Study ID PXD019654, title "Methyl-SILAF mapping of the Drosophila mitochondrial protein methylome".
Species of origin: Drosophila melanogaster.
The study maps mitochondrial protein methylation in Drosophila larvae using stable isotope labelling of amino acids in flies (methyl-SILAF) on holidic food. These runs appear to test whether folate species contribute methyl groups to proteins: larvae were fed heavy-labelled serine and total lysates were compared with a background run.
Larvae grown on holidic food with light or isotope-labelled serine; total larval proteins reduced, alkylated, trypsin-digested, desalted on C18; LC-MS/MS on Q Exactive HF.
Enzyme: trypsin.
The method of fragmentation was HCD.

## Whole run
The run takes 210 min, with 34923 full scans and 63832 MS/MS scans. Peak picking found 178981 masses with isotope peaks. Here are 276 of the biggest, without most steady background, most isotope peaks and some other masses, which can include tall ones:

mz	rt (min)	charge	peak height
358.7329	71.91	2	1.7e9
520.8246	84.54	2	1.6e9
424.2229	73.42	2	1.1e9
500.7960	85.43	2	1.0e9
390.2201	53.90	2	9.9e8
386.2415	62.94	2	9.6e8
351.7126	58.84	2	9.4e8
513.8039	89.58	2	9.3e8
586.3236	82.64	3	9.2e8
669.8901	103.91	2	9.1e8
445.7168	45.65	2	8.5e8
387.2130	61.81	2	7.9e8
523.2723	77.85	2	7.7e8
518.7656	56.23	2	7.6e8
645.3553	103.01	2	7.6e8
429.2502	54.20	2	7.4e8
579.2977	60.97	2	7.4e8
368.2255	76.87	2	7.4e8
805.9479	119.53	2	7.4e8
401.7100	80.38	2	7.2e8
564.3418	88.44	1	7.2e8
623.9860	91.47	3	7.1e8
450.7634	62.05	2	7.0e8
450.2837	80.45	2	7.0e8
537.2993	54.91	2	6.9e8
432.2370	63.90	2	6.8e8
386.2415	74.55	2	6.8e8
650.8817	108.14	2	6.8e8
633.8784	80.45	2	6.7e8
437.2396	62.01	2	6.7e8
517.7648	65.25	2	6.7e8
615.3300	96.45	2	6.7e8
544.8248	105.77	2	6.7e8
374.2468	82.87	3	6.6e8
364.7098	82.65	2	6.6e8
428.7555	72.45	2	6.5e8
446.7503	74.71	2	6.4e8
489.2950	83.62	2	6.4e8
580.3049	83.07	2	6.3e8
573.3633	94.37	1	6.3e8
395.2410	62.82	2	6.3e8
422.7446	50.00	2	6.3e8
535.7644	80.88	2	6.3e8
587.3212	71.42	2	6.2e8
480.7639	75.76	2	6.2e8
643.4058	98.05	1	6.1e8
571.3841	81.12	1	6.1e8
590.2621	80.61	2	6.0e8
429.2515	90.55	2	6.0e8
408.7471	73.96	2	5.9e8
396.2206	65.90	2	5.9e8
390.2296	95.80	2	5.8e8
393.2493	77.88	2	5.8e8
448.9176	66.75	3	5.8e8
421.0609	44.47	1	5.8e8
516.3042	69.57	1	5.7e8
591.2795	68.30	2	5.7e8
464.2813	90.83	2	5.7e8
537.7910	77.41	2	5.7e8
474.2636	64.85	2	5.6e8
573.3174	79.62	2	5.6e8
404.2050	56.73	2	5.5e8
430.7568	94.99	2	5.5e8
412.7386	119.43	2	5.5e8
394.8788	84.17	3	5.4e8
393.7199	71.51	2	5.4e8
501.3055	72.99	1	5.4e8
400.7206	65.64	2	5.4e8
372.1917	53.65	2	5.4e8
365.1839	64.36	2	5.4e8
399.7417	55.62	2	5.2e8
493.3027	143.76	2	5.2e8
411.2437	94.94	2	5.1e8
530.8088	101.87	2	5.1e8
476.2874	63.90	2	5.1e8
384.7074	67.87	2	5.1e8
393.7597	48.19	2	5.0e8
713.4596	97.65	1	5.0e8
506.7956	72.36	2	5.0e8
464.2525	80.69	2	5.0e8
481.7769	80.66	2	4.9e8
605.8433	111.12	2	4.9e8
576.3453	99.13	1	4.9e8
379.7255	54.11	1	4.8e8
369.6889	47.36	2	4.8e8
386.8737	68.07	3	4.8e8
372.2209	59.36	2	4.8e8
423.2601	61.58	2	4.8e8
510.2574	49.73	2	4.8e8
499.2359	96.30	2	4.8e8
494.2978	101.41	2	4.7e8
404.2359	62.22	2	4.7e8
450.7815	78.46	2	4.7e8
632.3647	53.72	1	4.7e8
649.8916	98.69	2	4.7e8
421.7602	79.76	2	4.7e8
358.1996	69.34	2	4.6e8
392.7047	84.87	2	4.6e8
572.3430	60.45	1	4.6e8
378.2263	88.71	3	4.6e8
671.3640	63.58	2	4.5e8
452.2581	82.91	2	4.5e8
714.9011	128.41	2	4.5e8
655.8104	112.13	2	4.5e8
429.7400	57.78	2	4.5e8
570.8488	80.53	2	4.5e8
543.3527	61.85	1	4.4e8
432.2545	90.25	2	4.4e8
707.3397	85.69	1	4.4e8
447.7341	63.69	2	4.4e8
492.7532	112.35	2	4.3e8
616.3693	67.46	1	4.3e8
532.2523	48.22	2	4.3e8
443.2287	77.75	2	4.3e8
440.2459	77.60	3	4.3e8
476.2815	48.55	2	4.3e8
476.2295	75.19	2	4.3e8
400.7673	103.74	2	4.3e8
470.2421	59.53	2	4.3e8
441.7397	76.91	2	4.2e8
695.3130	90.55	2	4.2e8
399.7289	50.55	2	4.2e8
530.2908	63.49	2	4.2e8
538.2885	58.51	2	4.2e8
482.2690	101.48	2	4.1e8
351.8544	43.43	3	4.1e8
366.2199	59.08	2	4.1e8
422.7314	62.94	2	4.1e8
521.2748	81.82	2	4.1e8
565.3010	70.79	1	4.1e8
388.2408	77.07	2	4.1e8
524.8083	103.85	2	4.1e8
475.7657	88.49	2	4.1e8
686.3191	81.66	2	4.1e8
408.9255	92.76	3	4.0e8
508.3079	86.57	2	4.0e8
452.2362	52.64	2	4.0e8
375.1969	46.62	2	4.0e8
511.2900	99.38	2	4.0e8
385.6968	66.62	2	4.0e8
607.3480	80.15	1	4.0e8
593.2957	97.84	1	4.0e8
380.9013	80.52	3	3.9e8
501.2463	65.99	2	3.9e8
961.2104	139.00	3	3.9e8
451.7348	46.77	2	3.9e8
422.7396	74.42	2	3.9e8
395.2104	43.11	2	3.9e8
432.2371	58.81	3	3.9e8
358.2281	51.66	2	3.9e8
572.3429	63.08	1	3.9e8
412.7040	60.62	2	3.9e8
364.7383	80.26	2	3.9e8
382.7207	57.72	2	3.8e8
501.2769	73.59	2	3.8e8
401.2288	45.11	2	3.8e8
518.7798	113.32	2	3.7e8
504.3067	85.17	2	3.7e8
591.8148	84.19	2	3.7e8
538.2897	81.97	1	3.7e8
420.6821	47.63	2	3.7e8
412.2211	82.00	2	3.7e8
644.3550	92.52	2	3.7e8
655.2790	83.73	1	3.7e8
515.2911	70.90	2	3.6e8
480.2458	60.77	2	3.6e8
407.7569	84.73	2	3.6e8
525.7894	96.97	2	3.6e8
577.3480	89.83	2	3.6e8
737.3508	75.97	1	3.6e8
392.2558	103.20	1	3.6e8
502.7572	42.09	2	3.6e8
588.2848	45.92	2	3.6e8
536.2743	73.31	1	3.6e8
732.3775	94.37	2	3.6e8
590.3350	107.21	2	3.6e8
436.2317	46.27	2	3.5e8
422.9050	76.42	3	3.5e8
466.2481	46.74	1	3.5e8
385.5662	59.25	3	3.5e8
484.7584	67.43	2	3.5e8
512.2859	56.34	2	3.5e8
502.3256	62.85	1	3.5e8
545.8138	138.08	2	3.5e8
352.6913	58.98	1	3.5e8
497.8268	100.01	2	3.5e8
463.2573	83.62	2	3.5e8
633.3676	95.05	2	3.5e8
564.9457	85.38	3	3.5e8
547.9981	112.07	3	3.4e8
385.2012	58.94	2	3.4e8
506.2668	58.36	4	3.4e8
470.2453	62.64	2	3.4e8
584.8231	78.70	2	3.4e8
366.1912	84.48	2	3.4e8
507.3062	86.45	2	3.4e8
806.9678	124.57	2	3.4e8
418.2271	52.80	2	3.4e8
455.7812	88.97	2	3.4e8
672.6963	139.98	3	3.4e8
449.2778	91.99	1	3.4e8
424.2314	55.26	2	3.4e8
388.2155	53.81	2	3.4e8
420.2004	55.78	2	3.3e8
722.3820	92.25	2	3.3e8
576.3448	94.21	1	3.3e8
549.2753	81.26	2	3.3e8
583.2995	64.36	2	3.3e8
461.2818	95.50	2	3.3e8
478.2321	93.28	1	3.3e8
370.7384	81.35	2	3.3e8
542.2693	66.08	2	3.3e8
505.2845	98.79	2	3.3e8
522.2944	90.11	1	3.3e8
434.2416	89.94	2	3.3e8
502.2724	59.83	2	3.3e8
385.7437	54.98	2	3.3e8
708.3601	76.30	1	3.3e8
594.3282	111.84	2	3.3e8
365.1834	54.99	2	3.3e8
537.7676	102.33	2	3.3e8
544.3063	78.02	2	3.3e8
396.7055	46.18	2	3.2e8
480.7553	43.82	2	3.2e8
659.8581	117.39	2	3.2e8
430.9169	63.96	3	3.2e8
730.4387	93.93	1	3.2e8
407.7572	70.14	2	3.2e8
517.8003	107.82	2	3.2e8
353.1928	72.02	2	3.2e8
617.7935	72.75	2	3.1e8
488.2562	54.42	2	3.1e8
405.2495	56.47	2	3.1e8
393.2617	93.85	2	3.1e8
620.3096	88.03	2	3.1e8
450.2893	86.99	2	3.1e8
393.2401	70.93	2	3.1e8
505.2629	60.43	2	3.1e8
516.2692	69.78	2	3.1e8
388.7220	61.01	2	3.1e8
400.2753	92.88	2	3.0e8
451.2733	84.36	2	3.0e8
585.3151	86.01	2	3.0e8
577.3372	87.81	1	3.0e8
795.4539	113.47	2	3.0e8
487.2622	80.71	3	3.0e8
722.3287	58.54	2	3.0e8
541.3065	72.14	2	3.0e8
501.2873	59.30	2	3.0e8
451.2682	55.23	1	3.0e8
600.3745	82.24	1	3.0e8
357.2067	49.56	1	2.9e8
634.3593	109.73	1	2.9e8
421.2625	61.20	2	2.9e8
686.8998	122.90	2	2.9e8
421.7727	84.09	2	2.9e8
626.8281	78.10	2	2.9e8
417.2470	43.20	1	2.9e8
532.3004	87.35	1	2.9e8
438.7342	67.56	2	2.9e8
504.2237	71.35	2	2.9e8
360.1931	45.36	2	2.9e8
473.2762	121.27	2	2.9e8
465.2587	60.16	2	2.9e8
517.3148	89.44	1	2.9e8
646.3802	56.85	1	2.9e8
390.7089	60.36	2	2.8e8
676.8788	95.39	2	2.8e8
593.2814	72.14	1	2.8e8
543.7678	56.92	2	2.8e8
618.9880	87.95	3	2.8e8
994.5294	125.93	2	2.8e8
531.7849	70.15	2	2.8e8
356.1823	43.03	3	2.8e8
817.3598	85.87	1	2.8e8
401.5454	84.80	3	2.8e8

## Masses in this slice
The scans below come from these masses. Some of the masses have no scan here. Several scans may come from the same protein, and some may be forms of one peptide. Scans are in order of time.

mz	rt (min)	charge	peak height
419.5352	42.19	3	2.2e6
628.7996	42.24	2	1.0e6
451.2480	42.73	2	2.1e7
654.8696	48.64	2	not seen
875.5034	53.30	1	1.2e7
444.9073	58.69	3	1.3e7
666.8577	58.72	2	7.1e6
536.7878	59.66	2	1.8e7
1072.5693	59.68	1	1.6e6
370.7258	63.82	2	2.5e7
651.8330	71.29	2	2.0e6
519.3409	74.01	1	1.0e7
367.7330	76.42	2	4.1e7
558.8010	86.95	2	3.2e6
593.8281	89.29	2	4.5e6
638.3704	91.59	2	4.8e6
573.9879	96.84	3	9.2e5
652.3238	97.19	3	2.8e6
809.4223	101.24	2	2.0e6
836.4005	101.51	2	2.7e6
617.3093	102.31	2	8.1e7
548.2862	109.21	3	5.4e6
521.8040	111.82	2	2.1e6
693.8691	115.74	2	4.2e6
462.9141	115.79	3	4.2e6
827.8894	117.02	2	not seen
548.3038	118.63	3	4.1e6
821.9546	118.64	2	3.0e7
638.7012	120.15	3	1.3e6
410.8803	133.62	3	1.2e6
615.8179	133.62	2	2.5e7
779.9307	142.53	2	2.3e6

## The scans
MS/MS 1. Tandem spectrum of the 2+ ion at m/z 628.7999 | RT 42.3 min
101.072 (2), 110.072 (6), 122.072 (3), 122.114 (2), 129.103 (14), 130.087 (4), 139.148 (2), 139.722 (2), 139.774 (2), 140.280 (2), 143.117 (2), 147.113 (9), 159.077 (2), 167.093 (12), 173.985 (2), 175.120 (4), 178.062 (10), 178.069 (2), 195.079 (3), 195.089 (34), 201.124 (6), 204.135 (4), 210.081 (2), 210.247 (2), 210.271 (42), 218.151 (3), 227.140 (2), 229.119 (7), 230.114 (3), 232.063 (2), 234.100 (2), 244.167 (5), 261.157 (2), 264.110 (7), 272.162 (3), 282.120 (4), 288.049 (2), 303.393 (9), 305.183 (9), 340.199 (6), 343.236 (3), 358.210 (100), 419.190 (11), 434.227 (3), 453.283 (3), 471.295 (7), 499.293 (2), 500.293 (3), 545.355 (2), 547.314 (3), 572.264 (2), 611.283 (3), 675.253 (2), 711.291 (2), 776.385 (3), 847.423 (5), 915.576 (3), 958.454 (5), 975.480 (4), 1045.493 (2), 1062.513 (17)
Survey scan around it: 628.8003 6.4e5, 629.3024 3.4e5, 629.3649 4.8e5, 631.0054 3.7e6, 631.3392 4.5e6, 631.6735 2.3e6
Assignments: 101.072 -> immonium Q, 110.072 -> immonium H, 129.103 -> y1-H2O, 130.087 -> y1-NH3, 147.113 -> y1, 167.093 -> a2, 195.089 -> b2, 201.124 -> y2-NH3, 218.151 -> y2, 264.110 -> b3-H2O, 282.120 -> b3, 305.183 -> y3, 434.227 -> y4, 547.314 -> y5, 776.385 -> y7, 847.423 -> y8, 958.454 -> y9-NH3, 975.480 -> y9, 1045.493 -> y10-NH3, 1062.513 -> y10
Top candidate: GHSQANDLESAK, very strong

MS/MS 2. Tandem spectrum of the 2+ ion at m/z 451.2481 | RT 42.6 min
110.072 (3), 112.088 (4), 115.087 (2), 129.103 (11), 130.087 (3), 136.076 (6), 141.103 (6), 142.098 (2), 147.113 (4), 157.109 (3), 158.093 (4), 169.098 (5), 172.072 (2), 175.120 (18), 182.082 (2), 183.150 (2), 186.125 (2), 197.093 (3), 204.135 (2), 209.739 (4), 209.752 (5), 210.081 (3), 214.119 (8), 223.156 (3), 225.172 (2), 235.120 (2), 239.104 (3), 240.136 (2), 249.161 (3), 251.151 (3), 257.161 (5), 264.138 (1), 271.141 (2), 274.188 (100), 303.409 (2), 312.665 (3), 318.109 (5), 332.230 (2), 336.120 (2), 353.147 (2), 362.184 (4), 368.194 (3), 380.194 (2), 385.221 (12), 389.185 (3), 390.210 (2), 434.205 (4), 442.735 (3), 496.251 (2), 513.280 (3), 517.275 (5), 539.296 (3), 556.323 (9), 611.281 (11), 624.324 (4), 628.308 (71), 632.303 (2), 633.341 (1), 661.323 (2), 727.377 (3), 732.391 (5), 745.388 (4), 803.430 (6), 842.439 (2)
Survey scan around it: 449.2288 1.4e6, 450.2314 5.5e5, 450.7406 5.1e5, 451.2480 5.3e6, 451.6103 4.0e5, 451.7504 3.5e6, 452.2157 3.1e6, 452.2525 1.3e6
Assignments: 112.088 -> immonium R-NH3, 157.109 -> y1-H2O, 158.093 -> y1-NH3, 175.120 -> y1, 257.161 -> y2-NH3, 274.188 -> y2, 368.194 -> b3-NH3, 385.221 -> b3, 442.735 -> p-NH3 2+, 496.251 -> b4-NH3, 513.280 -> b4, 517.275 -> y4, 611.281 -> b5-NH3, 628.308 -> b5, 632.303 -> y5, 727.377 -> b6, 745.388 -> y6
Top candidate: RLDQDVR, very strong

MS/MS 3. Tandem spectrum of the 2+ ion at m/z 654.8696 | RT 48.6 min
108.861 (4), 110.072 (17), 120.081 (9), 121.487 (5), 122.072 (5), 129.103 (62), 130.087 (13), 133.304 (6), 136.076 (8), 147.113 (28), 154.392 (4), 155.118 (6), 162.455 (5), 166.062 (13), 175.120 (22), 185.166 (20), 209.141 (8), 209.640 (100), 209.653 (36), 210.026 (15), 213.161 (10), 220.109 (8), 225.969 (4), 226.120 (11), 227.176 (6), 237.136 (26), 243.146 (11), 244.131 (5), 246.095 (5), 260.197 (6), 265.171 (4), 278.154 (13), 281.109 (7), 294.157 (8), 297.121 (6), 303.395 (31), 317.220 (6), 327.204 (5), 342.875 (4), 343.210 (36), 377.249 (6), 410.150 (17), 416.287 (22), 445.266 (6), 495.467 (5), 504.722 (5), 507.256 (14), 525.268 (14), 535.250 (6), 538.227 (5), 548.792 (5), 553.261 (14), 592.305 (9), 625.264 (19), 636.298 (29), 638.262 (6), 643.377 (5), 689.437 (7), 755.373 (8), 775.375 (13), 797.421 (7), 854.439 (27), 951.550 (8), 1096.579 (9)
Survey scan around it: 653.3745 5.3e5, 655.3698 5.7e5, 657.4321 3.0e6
Assignments: 110.072 -> immonium H, 129.103 -> y1-H2O, 130.087 -> y1-NH3, 147.113 -> y1, 185.166 -> a2, 213.161 -> b2, 260.197 -> y2, 317.220 -> y3, 327.204 -> b3, 416.287 -> y4, 525.268 -> b10 2+, 548.792 -> y10 2+, 797.421 -> y7, 854.439 -> y8, 1096.579 -> y10
Top candidate: LVNKGHEDVGLK, very strong

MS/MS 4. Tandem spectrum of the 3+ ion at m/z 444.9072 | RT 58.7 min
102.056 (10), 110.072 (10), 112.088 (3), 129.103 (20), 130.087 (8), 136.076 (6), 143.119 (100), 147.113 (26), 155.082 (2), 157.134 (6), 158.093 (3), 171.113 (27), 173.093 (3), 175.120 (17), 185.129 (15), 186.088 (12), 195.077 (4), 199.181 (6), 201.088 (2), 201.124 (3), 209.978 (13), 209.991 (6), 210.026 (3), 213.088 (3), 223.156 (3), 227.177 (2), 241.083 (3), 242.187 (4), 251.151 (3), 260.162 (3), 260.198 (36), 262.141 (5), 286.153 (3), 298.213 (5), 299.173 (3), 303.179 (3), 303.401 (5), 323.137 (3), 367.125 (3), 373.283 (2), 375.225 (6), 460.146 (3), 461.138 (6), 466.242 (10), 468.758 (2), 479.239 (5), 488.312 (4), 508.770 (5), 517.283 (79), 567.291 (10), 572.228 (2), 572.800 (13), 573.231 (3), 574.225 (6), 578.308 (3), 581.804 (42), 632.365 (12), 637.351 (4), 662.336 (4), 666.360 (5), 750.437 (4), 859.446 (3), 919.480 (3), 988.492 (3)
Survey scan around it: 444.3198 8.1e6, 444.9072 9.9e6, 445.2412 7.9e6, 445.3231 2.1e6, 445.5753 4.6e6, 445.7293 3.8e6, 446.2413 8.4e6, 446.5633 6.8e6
Assignments: 102.056 -> immonium E, 112.088 -> immonium R-NH3, 136.076 -> immonium Y, 143.119 -> a2, 158.093 -> y1-NH3, 171.113 -> b2, 175.120 -> y1, 201.124 -> internal VT, 286.153 -> y2-NH3, 303.179 -> y2, 466.242 -> y3, 468.758 -> y7 2+, 508.770 -> y8-NH3 2+, 517.283 -> y8 2+, 567.291 -> y4, 572.800 -> y9-H2O 2+, 581.804 -> y9 2+, 666.360 -> y5, 919.480 -> y7-NH3
Top candidate: GIEPNRVTYQR, very strong

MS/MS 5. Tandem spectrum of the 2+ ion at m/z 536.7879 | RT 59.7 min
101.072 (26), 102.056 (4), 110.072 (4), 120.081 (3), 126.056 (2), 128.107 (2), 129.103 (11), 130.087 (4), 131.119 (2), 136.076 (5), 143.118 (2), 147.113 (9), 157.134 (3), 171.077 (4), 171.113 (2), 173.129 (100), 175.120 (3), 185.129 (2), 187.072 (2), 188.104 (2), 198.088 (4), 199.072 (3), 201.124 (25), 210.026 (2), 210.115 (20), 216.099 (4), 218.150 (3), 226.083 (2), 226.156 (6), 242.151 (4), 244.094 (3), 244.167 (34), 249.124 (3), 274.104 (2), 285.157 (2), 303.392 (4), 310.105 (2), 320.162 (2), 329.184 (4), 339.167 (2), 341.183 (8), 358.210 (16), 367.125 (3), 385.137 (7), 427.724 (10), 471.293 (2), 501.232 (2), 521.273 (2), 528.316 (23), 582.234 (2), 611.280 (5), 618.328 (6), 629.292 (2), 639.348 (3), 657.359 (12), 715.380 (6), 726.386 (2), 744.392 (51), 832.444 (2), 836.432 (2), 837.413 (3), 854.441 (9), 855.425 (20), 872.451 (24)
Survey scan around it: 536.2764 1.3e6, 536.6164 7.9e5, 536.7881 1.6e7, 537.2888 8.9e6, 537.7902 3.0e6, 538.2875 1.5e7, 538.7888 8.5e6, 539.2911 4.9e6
Assignments: 101.072 -> immonium Q, 102.056 -> immonium E, 129.103 -> y1-H2O, 130.087 -> y1-NH3, 143.118 -> internal GL-CO, 147.113 -> y1, 171.113 -> internal GL, 173.129 -> a2, 187.072 -> internal EG, 188.104 -> internal QS-CO, 198.088 -> internal QS-H2O, 201.124 -> b2, 216.099 -> internal QS, 226.156 -> y2-H2O, 242.151 -> internal LQ, 244.167 -> y2, 274.104 -> internal SEG, 285.157 -> internal GLN, 329.184 -> b3, 341.183 -> y3-NH3, 358.210 -> y3, 427.724 -> y8-H2O 2+, 471.293 -> y4, 528.316 -> y5, 639.348 -> y6-H2O, 657.359 -> y6, 726.386 -> y7-H2O, 744.392 -> y7, 854.441 -> y8-H2O, 855.425 -> y8-NH3, 872.451 -> y8
Top candidate: SLQSEGLNPK, very strong

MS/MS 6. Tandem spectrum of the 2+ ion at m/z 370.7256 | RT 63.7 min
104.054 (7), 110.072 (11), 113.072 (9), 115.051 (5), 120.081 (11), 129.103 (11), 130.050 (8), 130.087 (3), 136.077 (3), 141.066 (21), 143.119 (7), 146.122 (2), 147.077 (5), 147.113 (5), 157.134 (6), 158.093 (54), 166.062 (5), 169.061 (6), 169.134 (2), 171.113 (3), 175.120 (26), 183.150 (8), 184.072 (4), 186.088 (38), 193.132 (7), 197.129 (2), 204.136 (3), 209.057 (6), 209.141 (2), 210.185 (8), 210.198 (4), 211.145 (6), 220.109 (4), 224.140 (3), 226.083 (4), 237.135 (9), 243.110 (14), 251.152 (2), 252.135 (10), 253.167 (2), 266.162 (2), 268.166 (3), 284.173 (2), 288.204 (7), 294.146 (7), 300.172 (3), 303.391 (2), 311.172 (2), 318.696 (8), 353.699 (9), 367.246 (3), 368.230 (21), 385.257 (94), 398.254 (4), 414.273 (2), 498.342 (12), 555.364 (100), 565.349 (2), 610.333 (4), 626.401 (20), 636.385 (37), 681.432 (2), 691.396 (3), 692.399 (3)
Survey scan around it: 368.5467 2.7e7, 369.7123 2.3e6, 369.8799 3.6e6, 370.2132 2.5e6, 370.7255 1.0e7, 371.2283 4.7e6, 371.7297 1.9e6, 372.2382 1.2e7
Assignments: 143.119 -> internal GL-CO, 158.093 -> a2, 169.061 -> b2-NH3, 171.113 -> internal GL, 175.120 -> y1, 183.150 -> internal LP-CO, 186.088 -> b2, 211.145 -> internal LP, 226.083 -> b3-NH3, 243.110 -> b3, 268.166 -> internal GLP, 288.204 -> y2, 367.246 -> y3-H2O, 368.230 -> y3-NH3, 385.257 -> y3, 498.342 -> y4, 555.364 -> y5, 626.401 -> y6
Top candidate: NAGLPIR, very strong

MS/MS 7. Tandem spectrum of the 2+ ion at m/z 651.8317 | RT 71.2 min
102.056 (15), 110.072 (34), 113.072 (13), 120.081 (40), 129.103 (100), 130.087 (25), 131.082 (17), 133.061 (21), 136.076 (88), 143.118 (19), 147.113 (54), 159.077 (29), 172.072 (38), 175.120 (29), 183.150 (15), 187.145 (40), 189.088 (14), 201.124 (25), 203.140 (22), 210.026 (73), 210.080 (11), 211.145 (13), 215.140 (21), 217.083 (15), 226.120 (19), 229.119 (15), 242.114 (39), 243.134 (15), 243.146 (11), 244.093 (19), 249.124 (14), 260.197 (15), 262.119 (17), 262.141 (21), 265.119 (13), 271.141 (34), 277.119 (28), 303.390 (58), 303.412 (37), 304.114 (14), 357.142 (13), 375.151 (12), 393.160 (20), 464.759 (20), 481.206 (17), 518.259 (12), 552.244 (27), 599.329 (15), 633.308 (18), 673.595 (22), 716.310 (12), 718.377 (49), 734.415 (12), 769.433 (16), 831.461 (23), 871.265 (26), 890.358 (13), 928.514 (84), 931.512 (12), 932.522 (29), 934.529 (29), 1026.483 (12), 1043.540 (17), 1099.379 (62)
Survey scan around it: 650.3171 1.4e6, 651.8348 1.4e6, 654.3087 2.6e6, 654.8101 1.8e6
Assignments: 102.056 -> immonium E, 129.103 -> y1-H2O, 130.087 -> y1-NH3, 131.082 -> a2, 147.113 -> y1, 159.077 -> b2, 242.114 -> b3-H2O, 304.114 -> internal STD, 357.142 -> b4-H2O, 375.151 -> b4, 464.759 -> y8 2+, 518.259 -> y4, 718.377 -> y6, 831.461 -> y7, 928.514 -> y8, 1043.540 -> y9
Top candidate: ASTDPLSIQNEK, very strong

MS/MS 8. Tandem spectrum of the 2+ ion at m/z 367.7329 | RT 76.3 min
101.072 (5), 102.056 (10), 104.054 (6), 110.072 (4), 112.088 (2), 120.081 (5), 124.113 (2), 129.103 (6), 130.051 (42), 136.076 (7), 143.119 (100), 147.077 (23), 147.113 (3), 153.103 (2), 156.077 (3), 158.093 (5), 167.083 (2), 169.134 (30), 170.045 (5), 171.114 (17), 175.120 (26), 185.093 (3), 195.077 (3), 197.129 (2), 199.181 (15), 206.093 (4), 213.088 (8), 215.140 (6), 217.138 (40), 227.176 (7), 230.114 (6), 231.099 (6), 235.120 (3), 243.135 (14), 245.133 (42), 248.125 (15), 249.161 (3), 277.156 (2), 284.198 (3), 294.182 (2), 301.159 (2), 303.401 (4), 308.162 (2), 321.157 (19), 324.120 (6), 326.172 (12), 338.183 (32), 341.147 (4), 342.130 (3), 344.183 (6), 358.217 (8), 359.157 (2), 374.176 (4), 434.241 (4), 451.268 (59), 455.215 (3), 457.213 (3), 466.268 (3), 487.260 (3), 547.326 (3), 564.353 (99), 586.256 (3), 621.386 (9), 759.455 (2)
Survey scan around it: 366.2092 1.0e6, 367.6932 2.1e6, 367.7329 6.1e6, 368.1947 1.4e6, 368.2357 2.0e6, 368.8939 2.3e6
Assignments: nothing assigned
Top candidate: unknown

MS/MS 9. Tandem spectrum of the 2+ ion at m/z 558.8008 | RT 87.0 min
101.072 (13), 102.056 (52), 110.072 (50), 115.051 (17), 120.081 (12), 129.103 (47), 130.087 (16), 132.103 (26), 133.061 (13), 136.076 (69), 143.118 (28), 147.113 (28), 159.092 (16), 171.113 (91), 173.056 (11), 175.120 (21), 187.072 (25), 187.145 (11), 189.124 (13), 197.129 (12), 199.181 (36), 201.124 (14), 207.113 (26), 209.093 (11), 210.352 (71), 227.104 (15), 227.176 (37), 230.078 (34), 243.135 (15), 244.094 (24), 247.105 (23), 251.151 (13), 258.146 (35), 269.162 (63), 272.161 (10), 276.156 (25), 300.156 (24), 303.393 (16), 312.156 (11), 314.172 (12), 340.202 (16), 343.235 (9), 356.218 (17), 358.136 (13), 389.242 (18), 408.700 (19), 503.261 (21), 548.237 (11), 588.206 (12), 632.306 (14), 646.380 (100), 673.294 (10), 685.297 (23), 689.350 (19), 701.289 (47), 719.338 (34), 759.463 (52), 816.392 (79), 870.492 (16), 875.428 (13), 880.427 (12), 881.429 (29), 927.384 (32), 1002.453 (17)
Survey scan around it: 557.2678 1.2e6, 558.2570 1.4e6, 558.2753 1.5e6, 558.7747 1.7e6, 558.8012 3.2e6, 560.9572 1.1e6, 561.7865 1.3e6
Assignments: 101.072 -> immonium Q, 102.056 -> immonium E, 115.051 -> b2, 129.103 -> y1-H2O, 130.087 -> y1-NH3, 147.113 -> y1, 230.078 -> b3, 258.146 -> y2-H2O, 276.156 -> y2, 356.218 -> internal LIE, 358.136 -> b4, 389.242 -> y3, 646.380 -> y6, 759.463 -> y7, 870.492 -> y8-NH3
Top candidate: GGDQLSGLIEK, very strong

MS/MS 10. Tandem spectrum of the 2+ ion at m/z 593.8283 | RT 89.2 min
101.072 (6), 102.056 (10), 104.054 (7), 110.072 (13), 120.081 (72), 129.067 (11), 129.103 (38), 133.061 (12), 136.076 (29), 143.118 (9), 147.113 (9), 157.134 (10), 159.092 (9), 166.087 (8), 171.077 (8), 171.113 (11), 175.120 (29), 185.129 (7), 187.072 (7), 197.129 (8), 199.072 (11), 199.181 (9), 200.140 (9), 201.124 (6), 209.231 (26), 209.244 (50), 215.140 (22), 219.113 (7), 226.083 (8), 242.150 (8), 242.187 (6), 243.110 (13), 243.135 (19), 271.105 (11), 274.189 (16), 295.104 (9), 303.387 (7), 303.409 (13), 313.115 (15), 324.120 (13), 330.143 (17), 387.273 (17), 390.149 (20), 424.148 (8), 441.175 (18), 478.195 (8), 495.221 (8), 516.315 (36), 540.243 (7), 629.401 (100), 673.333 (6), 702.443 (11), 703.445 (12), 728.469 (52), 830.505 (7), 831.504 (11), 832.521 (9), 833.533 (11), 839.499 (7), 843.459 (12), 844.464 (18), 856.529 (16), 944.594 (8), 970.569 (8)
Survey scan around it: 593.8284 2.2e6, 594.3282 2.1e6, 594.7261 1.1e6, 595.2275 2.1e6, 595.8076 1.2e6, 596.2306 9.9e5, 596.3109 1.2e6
Assignments: 101.072 -> immonium Q, 102.056 -> a1, 175.120 -> y1, 199.072 -> b2-H2O, 274.189 -> y2, 313.115 -> b3-H2O, 330.143 -> internal SNQ, 387.273 -> y3, 441.175 -> b4-H2O, 516.315 -> y4, 540.243 -> b5-H2O, 629.401 -> y5, 728.469 -> y6, 839.499 -> y7-NH3, 856.529 -> y7, 970.569 -> y8
Top candidate: ESNQVLEIVR, very strong

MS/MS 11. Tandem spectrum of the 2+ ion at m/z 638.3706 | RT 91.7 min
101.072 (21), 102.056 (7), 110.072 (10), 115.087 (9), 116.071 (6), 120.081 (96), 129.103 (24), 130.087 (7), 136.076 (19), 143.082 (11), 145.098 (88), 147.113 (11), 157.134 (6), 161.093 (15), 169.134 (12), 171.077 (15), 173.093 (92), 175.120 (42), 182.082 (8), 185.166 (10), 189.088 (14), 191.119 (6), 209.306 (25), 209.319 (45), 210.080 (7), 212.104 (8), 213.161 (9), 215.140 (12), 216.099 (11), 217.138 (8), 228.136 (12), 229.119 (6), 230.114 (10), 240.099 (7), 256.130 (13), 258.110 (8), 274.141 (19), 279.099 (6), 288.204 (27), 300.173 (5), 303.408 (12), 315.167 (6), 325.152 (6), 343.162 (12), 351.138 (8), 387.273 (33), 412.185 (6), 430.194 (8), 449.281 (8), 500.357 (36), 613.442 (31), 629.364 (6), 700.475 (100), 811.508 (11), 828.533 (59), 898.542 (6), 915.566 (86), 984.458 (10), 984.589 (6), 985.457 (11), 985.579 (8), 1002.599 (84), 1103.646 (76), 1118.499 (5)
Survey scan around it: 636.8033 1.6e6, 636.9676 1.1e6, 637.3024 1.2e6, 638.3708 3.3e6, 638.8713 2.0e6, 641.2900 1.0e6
Assignments: 101.072 -> immonium Q, 145.098 -> a2, 161.093 -> internal TS-CO, 171.077 -> internal TS-H2O, 173.093 -> b2, 175.120 -> y1, 185.166 -> internal LV-CO, 189.088 -> internal TS, 213.161 -> internal LV, 216.099 -> internal SQ, 256.130 -> b3-H2O, 274.141 -> b3, 288.204 -> y2, 343.162 -> b4-H2O, 387.273 -> y3, 430.194 -> b5-H2O, 449.281 -> y8-H2O 2+, 500.357 -> y4, 613.442 -> y5, 629.364 -> p-H2O 2+, 700.475 -> y6, 811.508 -> y7-NH3, 828.533 -> y7, 898.542 -> y8-NH3, 915.566 -> y8, 984.589 -> y9-H2O, 985.579 -> y9-NH3, 1002.599 -> y9, 1103.646 -> y10
Top candidate: TATSSQSLLVIR, very strong

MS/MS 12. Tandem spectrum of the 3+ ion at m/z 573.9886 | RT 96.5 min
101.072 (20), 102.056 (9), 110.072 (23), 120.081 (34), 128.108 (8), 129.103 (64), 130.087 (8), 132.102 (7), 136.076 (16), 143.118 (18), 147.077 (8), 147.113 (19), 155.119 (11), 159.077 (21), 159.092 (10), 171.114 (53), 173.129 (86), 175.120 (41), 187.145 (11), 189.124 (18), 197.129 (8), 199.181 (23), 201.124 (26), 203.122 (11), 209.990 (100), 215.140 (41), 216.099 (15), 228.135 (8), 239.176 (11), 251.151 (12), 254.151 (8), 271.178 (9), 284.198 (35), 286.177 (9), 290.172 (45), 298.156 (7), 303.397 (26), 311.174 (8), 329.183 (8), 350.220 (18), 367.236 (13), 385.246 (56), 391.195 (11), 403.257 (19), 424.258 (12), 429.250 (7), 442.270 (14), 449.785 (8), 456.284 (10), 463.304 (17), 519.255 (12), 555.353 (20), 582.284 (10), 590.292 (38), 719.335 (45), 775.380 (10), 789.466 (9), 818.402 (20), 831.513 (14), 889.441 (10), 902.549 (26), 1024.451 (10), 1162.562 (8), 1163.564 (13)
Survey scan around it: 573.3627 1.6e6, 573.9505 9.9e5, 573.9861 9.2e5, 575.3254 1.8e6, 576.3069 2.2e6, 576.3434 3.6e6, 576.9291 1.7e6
Assignments: 101.072 -> immonium Q, 102.056 -> immonium E, 110.072 -> immonium H, 175.120 -> y1, 284.198 -> internal LAV, 350.220 -> b3, 391.195 -> y3, 463.304 -> b4, 519.255 -> y4, 590.292 -> y5, 719.335 -> y6, 818.402 -> y7, 831.513 -> b8, 889.441 -> y8, 902.549 -> b9
Top candidate: IVHLPTGLAVEAQSER, very strong

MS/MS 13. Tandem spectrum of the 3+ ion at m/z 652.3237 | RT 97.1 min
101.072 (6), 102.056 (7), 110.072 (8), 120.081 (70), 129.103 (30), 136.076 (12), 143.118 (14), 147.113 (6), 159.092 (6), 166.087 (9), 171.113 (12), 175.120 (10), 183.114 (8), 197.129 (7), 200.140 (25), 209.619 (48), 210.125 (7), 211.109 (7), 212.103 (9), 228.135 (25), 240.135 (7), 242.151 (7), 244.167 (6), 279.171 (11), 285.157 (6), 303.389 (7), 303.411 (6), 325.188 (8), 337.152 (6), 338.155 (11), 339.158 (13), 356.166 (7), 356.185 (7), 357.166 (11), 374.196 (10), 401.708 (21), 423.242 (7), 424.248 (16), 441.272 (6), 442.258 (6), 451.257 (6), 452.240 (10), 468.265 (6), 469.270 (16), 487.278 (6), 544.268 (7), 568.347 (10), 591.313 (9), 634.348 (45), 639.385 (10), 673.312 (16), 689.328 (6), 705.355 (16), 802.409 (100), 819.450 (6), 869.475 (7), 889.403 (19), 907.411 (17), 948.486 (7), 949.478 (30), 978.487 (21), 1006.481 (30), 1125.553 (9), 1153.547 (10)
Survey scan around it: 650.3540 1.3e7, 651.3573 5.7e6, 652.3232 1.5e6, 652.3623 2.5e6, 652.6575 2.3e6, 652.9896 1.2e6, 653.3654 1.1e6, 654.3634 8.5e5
Assignments: 101.072 -> immonium Q, 102.056 -> immonium E, 120.081 -> immonium F, 175.120 -> y1, 401.708 -> y7 2+, 544.268 -> b4, 591.313 -> y5, 673.312 -> b5, 705.355 -> y6, 802.409 -> y7, 889.403 -> b7-H2O, 907.411 -> b7, 949.478 -> y8, 978.487 -> a8, 1006.481 -> b8, 1125.553 -> a9, 1153.547 -> b9
Top candidate: RMQQEFSVFPNSETVR, very strong

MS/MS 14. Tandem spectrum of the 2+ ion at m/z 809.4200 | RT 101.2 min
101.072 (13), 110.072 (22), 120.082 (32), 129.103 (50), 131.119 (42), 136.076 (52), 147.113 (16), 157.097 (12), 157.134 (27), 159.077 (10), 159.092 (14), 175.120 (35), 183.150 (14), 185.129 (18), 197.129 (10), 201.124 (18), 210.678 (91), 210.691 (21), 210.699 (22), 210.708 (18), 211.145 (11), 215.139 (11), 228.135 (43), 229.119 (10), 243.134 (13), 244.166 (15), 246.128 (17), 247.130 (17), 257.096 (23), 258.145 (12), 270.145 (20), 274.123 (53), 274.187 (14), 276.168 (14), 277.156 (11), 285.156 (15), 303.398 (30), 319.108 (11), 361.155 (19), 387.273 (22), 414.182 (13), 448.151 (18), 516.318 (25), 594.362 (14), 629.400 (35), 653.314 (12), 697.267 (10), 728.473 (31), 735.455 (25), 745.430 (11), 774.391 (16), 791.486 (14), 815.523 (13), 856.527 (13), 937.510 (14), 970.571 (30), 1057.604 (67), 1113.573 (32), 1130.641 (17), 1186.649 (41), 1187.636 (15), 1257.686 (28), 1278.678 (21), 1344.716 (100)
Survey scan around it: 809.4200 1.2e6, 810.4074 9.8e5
Compared with scan 10, the neutral mass is about 431.18 Da heavier. The peaks in common include scan 10's y1, y2, y3, y4, y5, y6, y7 and y8.
Assignments: 101.072 -> immonium Q, 175.120 -> y1, 246.128 -> a2, 274.123 -> b2, 274.187 -> y2, 319.108 -> internal C[Carbamidomethyl]SA, 361.155 -> b3, 387.273 -> y3, 414.182 -> b4-H2O, 448.151 -> internal C[Carbamidomethyl]SAE, 516.318 -> y4, 629.400 -> y5, 728.473 -> y6, 856.527 -> y7, 970.571 -> y8, 1057.604 -> y9, 1186.649 -> y10, 1257.686 -> y11, 1344.716 -> y12
Top candidate: IC[Carbamidomethyl]SAESNQVLEIVR, very strong

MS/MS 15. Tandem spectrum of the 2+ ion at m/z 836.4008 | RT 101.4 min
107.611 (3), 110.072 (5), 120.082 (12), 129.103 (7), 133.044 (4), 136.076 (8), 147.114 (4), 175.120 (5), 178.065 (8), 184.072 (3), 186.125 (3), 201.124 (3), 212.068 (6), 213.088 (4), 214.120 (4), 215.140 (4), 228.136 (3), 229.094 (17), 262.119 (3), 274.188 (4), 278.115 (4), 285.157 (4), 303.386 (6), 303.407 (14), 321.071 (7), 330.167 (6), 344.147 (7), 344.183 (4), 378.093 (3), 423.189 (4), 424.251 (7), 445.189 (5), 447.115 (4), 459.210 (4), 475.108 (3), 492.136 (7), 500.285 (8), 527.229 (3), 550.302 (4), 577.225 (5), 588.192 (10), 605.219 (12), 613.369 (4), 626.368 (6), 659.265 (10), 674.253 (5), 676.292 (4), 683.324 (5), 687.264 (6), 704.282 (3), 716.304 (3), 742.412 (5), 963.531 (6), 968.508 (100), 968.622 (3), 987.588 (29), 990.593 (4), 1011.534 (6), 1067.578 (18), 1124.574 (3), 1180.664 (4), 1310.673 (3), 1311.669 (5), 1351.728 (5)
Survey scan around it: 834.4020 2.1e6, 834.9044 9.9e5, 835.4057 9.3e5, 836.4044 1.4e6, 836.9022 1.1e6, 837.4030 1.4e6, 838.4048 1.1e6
Assignments: 133.044 -> a1, 175.120 -> y1, 228.136 -> internal NL, 274.188 -> y2, 285.157 -> internal GNL, 321.071 -> b2, 378.093 -> b3, 445.189 -> internal C[Carbamidomethyl]GNL, 475.108 -> b4-NH3, 492.136 -> b4, 500.285 -> y4, 577.225 -> a5, 588.192 -> b5-NH3, 605.219 -> b5, 613.369 -> y5, 676.292 -> a6, 687.264 -> b6-NH3, 704.282 -> b6, 742.412 -> y6, 968.508 -> y8, 1067.578 -> y9, 1180.664 -> y10, 1351.728 -> y12
Top candidate: C[Carbamidomethyl]C[Carbamidomethyl]GNLVPEELPEVR, very strong

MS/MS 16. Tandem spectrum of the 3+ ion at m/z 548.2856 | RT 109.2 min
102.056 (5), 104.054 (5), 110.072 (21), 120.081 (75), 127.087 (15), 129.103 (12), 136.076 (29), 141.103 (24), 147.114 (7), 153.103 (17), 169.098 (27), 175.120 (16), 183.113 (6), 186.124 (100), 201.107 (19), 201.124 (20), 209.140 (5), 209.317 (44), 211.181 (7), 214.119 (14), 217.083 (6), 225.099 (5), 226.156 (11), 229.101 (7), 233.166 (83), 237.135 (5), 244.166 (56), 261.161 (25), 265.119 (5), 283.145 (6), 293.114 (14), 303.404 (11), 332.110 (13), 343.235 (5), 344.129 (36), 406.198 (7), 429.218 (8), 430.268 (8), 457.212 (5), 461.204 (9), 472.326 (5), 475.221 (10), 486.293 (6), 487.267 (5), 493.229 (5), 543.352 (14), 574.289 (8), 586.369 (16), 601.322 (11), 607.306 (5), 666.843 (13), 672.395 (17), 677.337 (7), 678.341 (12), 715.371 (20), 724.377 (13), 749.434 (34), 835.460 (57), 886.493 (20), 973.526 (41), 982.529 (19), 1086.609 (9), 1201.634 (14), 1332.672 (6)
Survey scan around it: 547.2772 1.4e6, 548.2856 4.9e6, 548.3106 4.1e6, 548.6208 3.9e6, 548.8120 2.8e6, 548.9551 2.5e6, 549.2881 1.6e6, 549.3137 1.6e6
Assignments: 104.054 -> immonium M, 110.072 -> immonium H, 136.076 -> immonium Y, 175.120 -> y1, 186.124 -> a2, 214.119 -> b2, 344.129 -> internal PMD, 457.212 -> internal PMDI, 472.326 -> y4, 487.267 -> y8 2+, 586.369 -> y5, 601.322 -> y10 2+, 666.843 -> y11 2+, 715.371 -> y12 2+, 749.434 -> y6, 886.493 -> y7, 973.526 -> y8, 1086.609 -> y9, 1201.634 -> y10, 1332.672 -> y11
Top candidate: NVPMDISHYNALLR, very strong

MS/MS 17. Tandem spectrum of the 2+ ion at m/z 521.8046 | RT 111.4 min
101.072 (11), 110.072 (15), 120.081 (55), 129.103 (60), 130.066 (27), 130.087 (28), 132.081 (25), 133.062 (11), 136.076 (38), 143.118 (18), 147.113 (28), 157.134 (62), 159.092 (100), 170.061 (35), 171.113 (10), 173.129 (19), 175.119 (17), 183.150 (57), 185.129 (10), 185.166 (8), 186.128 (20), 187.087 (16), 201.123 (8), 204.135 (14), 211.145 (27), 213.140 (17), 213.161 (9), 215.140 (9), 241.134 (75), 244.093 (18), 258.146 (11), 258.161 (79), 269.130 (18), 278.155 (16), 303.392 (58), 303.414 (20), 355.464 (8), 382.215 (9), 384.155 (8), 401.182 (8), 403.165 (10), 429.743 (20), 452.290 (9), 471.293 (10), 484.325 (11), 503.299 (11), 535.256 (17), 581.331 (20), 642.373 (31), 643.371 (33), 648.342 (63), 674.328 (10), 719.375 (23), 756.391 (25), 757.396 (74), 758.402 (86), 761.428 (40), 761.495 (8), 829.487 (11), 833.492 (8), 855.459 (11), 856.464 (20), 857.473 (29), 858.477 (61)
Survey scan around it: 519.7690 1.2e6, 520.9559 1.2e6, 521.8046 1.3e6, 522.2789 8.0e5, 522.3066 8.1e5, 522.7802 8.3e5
Assignments: 101.072 -> immonium Q, 129.103 -> y1-H2O, 130.087 -> y1-NH3, 147.113 -> y1, 157.134 -> a2, 185.129 -> b2, 278.155 -> y2, 429.743 -> y7 2+, 452.290 -> internal PLLQ, 535.256 -> y4, 581.331 -> internal PLLQE, 648.342 -> y5, 761.428 -> y6, 858.477 -> y7
Top candidate: ALPLLQEMK, very strong

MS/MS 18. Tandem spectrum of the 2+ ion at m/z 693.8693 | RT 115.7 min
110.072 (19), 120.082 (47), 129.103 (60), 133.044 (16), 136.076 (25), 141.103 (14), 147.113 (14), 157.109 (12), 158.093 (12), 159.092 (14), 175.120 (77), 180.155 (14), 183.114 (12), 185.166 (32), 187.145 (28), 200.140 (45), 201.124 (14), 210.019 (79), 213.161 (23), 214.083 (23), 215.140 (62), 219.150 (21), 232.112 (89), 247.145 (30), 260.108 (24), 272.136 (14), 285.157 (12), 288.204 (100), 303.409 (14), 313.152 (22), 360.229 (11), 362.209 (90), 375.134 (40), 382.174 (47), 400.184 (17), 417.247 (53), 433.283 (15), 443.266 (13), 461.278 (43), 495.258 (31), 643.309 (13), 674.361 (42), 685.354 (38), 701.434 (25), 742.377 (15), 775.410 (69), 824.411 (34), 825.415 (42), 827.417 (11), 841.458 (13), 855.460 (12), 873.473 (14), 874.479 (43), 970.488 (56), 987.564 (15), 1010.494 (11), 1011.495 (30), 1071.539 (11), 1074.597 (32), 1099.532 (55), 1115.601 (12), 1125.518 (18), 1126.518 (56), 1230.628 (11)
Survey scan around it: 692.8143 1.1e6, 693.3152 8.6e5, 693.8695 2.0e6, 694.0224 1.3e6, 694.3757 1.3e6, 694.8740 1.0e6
Assignments: 157.109 -> y1-H2O, 158.093 -> y1-NH3, 175.120 -> y1, 272.136 -> b2, 288.204 -> y2, 313.152 -> b5-H2O 2+, 417.247 -> y3, 643.309 -> b5, 685.354 -> p-NH3 2+, 742.377 -> b6, 855.460 -> b7, 873.473 -> y7, 970.488 -> b8, 1071.539 -> a9, 1099.532 -> b9, 1115.601 -> y9, 1230.628 -> y10
Top candidate: RDLEEVLDEIR, very strong
Likely also present: C[Carbamidomethyl]VDWMGGVGFTR, 2+, precursor 692.81. Ions: 260.108 -> b2, 375.134 -> b3, 824.411 -> y8, 1010.494 -> y9, 1125.518 -> y10

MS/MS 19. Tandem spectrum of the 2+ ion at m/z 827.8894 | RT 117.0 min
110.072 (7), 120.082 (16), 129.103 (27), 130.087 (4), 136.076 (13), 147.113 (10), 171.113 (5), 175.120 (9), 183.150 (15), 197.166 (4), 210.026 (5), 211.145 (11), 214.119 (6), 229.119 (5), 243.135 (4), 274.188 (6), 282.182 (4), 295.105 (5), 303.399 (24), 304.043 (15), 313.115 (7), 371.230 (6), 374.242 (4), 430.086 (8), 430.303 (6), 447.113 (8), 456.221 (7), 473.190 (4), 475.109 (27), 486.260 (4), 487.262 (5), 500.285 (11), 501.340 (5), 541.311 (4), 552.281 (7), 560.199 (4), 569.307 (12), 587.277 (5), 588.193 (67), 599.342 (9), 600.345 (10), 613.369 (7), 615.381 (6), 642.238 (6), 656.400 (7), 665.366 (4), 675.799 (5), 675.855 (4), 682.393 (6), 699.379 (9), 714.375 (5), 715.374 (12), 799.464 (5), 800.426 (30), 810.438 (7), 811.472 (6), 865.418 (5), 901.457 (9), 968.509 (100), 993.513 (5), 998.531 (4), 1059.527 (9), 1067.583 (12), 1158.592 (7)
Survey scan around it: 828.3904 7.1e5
Relative to scan 15, this peptide measures about 17.02 Da lighter. Recurring here: scan 15's y1, y2, y4, y5, y8 and y9. Moved by the same mass: scan 15's b2 to 304.043, b4 to 475.109, b5 to 588.193.
Assignments: 175.120 -> y1, 274.188 -> y2, 304.043 -> b2, 447.113 -> a4, 475.109 -> b4, 500.285 -> y4, 560.199 -> a5, 588.193 -> b5, 613.369 -> y5, 968.509 -> y8, 1067.583 -> y9
Top candidate: C[Pyro-carbamidomethyl]C[Carbamidomethyl]GNLVPEELPEVR, strong

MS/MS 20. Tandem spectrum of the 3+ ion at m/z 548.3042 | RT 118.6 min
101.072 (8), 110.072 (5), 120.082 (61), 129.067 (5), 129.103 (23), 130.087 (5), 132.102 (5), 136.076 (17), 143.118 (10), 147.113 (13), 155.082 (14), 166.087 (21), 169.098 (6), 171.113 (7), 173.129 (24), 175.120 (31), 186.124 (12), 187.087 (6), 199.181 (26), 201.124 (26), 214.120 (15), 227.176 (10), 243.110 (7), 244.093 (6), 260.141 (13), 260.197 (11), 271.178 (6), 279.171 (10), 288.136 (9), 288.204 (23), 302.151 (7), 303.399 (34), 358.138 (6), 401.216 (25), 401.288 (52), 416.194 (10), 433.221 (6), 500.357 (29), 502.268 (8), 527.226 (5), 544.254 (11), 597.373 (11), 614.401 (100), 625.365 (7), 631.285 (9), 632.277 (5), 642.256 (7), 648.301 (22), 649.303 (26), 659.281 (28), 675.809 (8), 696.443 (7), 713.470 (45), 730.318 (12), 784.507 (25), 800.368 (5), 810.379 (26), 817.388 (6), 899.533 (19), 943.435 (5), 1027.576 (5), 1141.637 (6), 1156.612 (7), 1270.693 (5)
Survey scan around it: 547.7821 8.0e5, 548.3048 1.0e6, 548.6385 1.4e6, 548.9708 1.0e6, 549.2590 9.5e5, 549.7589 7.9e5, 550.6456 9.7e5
Assignments: 101.072 -> immonium Q, 120.082 -> immonium F, 143.118 -> internal AV-CO, 155.082 -> internal PG, 171.113 -> internal AV, 173.129 -> a2, 175.120 -> y1, 186.124 -> internal VN-CO, 199.181 -> internal IL-CO, 201.124 -> b2, 214.120 -> internal VN, 227.176 -> internal IL, 243.110 -> internal NQ, 244.093 -> internal QD, 271.178 -> y2-NH3, 288.204 -> y2, 302.151 -> internal PGF, 358.138 -> internal NQD, 401.288 -> y3, 416.194 -> internal PGFN, 500.357 -> y4, 502.268 -> b5, 544.254 -> internal PGFNQ, 597.373 -> y5-NH3, 614.401 -> y5, 659.281 -> internal PGFNQD, 696.443 -> y6-NH3, 713.470 -> y6, 784.507 -> y7, 899.533 -> y8, 1141.637 -> y10, 1270.693 -> y11-H2O
Top candidate: LSPGFNQDAVNVILR, very strong

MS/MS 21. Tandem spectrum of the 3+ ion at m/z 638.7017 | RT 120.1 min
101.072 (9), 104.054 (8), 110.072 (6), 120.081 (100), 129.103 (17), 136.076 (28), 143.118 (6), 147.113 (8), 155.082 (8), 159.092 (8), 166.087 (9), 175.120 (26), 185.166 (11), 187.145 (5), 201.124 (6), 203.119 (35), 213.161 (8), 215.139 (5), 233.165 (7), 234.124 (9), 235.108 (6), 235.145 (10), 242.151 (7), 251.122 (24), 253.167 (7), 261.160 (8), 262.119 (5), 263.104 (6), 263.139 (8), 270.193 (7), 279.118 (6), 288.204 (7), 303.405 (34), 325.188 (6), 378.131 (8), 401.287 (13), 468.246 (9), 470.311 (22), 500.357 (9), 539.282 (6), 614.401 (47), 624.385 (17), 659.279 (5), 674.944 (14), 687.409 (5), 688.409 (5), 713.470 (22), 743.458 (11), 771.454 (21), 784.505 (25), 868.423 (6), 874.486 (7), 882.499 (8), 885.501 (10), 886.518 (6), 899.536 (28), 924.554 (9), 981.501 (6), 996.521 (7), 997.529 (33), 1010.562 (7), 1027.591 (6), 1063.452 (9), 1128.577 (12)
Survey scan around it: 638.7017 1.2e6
Assignments: 101.072 -> immonium Q, 120.081 -> immonium F, 155.082 -> internal PG, 175.120 -> y1, 185.166 -> internal VI-CO, 201.124 -> internal LS, 213.161 -> internal VI, 234.124 -> internal FN-CO, 253.167 -> b2-NH3, 262.119 -> internal FN, 270.193 -> b2, 288.204 -> y2, 401.287 -> y3, 470.311 -> b4, 500.357 -> y4, 614.401 -> y5, 624.385 -> b6, 659.279 -> internal PGFNQD, 713.470 -> y6, 743.458 -> a7, 771.454 -> b7, 784.505 -> y7, 885.501 -> b8, 899.536 -> y8, 996.521 -> b9-NH3, 997.529 -> b9-NH3 13C, 1010.562 -> y9-NH3, 1027.591 -> y9, 1128.577 -> b10
Top candidate: LRLSPGFNQDAVNVILR selected as M+2, very strong

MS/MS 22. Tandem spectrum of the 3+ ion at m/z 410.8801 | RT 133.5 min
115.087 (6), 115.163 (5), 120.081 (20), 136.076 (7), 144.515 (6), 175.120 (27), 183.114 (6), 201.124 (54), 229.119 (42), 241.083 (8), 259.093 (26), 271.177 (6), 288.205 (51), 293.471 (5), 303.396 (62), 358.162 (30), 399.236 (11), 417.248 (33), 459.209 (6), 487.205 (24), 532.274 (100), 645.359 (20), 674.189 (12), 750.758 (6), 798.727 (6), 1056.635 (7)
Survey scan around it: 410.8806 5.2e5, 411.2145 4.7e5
Relative to scan 18, this peptide measures about 156.11 Da lighter. The peaks in common include scan 18's y1, y2 and y3. Shifted by that mass: that scan's b5 to 487.205 (b4 here).
Assignments: 175.120 -> y1, 201.124 -> a2, 229.119 -> b2, 241.083 -> internal EE-H2O, 259.093 -> internal EE, 271.177 -> y2-NH3, 288.205 -> y2, 358.162 -> b3, 399.236 -> y3-H2O, 417.248 -> y3, 459.209 -> a4, 487.205 -> b4, 532.274 -> y4, 645.359 -> y5
Top candidate: DLEEVLDEIR, very strong

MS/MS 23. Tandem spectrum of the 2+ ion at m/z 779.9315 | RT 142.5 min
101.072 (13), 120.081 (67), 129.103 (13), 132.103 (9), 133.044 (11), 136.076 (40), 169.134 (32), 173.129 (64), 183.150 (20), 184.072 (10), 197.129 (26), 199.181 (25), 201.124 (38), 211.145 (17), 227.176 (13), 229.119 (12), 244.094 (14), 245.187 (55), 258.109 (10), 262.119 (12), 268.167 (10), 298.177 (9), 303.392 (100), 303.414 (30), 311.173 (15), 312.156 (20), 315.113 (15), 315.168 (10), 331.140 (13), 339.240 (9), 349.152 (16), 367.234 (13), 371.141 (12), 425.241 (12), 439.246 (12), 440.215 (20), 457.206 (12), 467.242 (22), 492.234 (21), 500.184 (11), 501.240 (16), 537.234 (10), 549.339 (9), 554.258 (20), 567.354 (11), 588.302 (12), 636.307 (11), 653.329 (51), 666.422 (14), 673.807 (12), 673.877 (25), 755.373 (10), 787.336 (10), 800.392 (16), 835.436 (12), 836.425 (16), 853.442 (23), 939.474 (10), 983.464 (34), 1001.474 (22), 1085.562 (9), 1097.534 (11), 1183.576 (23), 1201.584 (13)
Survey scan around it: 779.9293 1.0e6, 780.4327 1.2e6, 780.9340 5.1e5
Assignments: 120.081 -> immonium F, 132.103 -> y1, 173.129 -> a2, 201.124 -> b2, 227.176 -> y2-H2O, 245.187 -> y2, 298.177 -> b3, 311.173 -> internal PVN, 315.168 -> internal NSL, 331.140 -> internal FNS-H2O, 349.152 -> internal FNS, 440.215 -> internal PVNE, 457.206 -> internal VNEN, 554.258 -> internal PVNEN, 653.329 -> internal PVNENV, 835.436 -> b8-H2O, 836.425 -> b8-NH3, 853.442 -> b8, 1097.534 -> b10-NH3, 1183.576 -> b11-H2O, 1201.584 -> b11
Top candidate: SLPVNENVFNSLIL, strong

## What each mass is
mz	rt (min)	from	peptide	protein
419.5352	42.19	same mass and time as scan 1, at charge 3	GHSQANDLESAK	bsf
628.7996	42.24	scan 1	GHSQANDLESAK	bsf
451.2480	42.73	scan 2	RLDQDVR	bsf
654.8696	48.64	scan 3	LVNKGHEDVGLK	bsf
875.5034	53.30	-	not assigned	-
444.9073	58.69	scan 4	GIEPNRVTYQR	bsf
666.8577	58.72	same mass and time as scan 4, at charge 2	GIEPNRVTYQR	bsf
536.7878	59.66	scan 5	SLQSEGLNPK	bsf
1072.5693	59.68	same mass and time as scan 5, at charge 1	SLQSEGLNPK	bsf
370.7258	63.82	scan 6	NAGLPIR	bsf
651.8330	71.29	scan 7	ASTDPLSIQNEK	mRF1
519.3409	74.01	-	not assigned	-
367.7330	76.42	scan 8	not assigned	-
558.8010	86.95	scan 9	GGDQLSGLIEK	mRF1
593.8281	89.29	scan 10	ESNQVLEIVR	bsf
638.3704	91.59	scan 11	TATSSQSLLVIR	bsf
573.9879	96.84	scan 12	IVHLPTGLAVEAQSER	mRF1
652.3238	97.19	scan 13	RMQQEFSVFPNSETVR	bsf
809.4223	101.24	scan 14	IC[Carbamidomethyl]SAESNQVLEIVR	bsf
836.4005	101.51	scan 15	C[Carbamidomethyl]C[Carbamidomethyl]GNLVPEELPEVR	bsf
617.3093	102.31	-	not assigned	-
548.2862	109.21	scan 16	NVPMDISHYNALLR	bsf
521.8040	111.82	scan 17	ALPLLQEMK	bsf
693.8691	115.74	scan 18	RDLEEVLDEIR	bsf
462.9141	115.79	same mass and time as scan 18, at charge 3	RDLEEVLDEIR	bsf
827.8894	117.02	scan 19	C[Pyro-carbamidomethyl]C[Carbamidomethyl]GNLVPEELPEVR	bsf
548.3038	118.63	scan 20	LSPGFNQDAVNVILR	bsf
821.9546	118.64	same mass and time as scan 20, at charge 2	LSPGFNQDAVNVILR	bsf
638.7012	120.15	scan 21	LRLSPGFNQDAVNVILR selected as M+2	bsf
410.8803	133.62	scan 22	DLEEVLDEIR	bsf
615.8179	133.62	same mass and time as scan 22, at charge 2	DLEEVLDEIR	bsf
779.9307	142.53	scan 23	SLPVNENVFNSLIL	bsf

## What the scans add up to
- Scans 1, 2, 3, 4, 5, 6, 10, 11, 13, 14, 15, 16, 17, 18, 19, 20, 21, 22 and 23: 18 peptides of Leucine-rich PPR motif-containing protein, mitochondrial (bsf, Q9VJ86). These scans cover residues 67-73, 81-91, 95-120, 135-148, 170-180, 205-230, 306-334, 376-385, 403-418 and 426-455 of its 1412 residues.
- Scans 7, 9 and 12: 3 peptides of LD18447p (mRF1, Q9VK20). These scans cover residues 19-30, 265-280 and 355-365 of its 392 residues.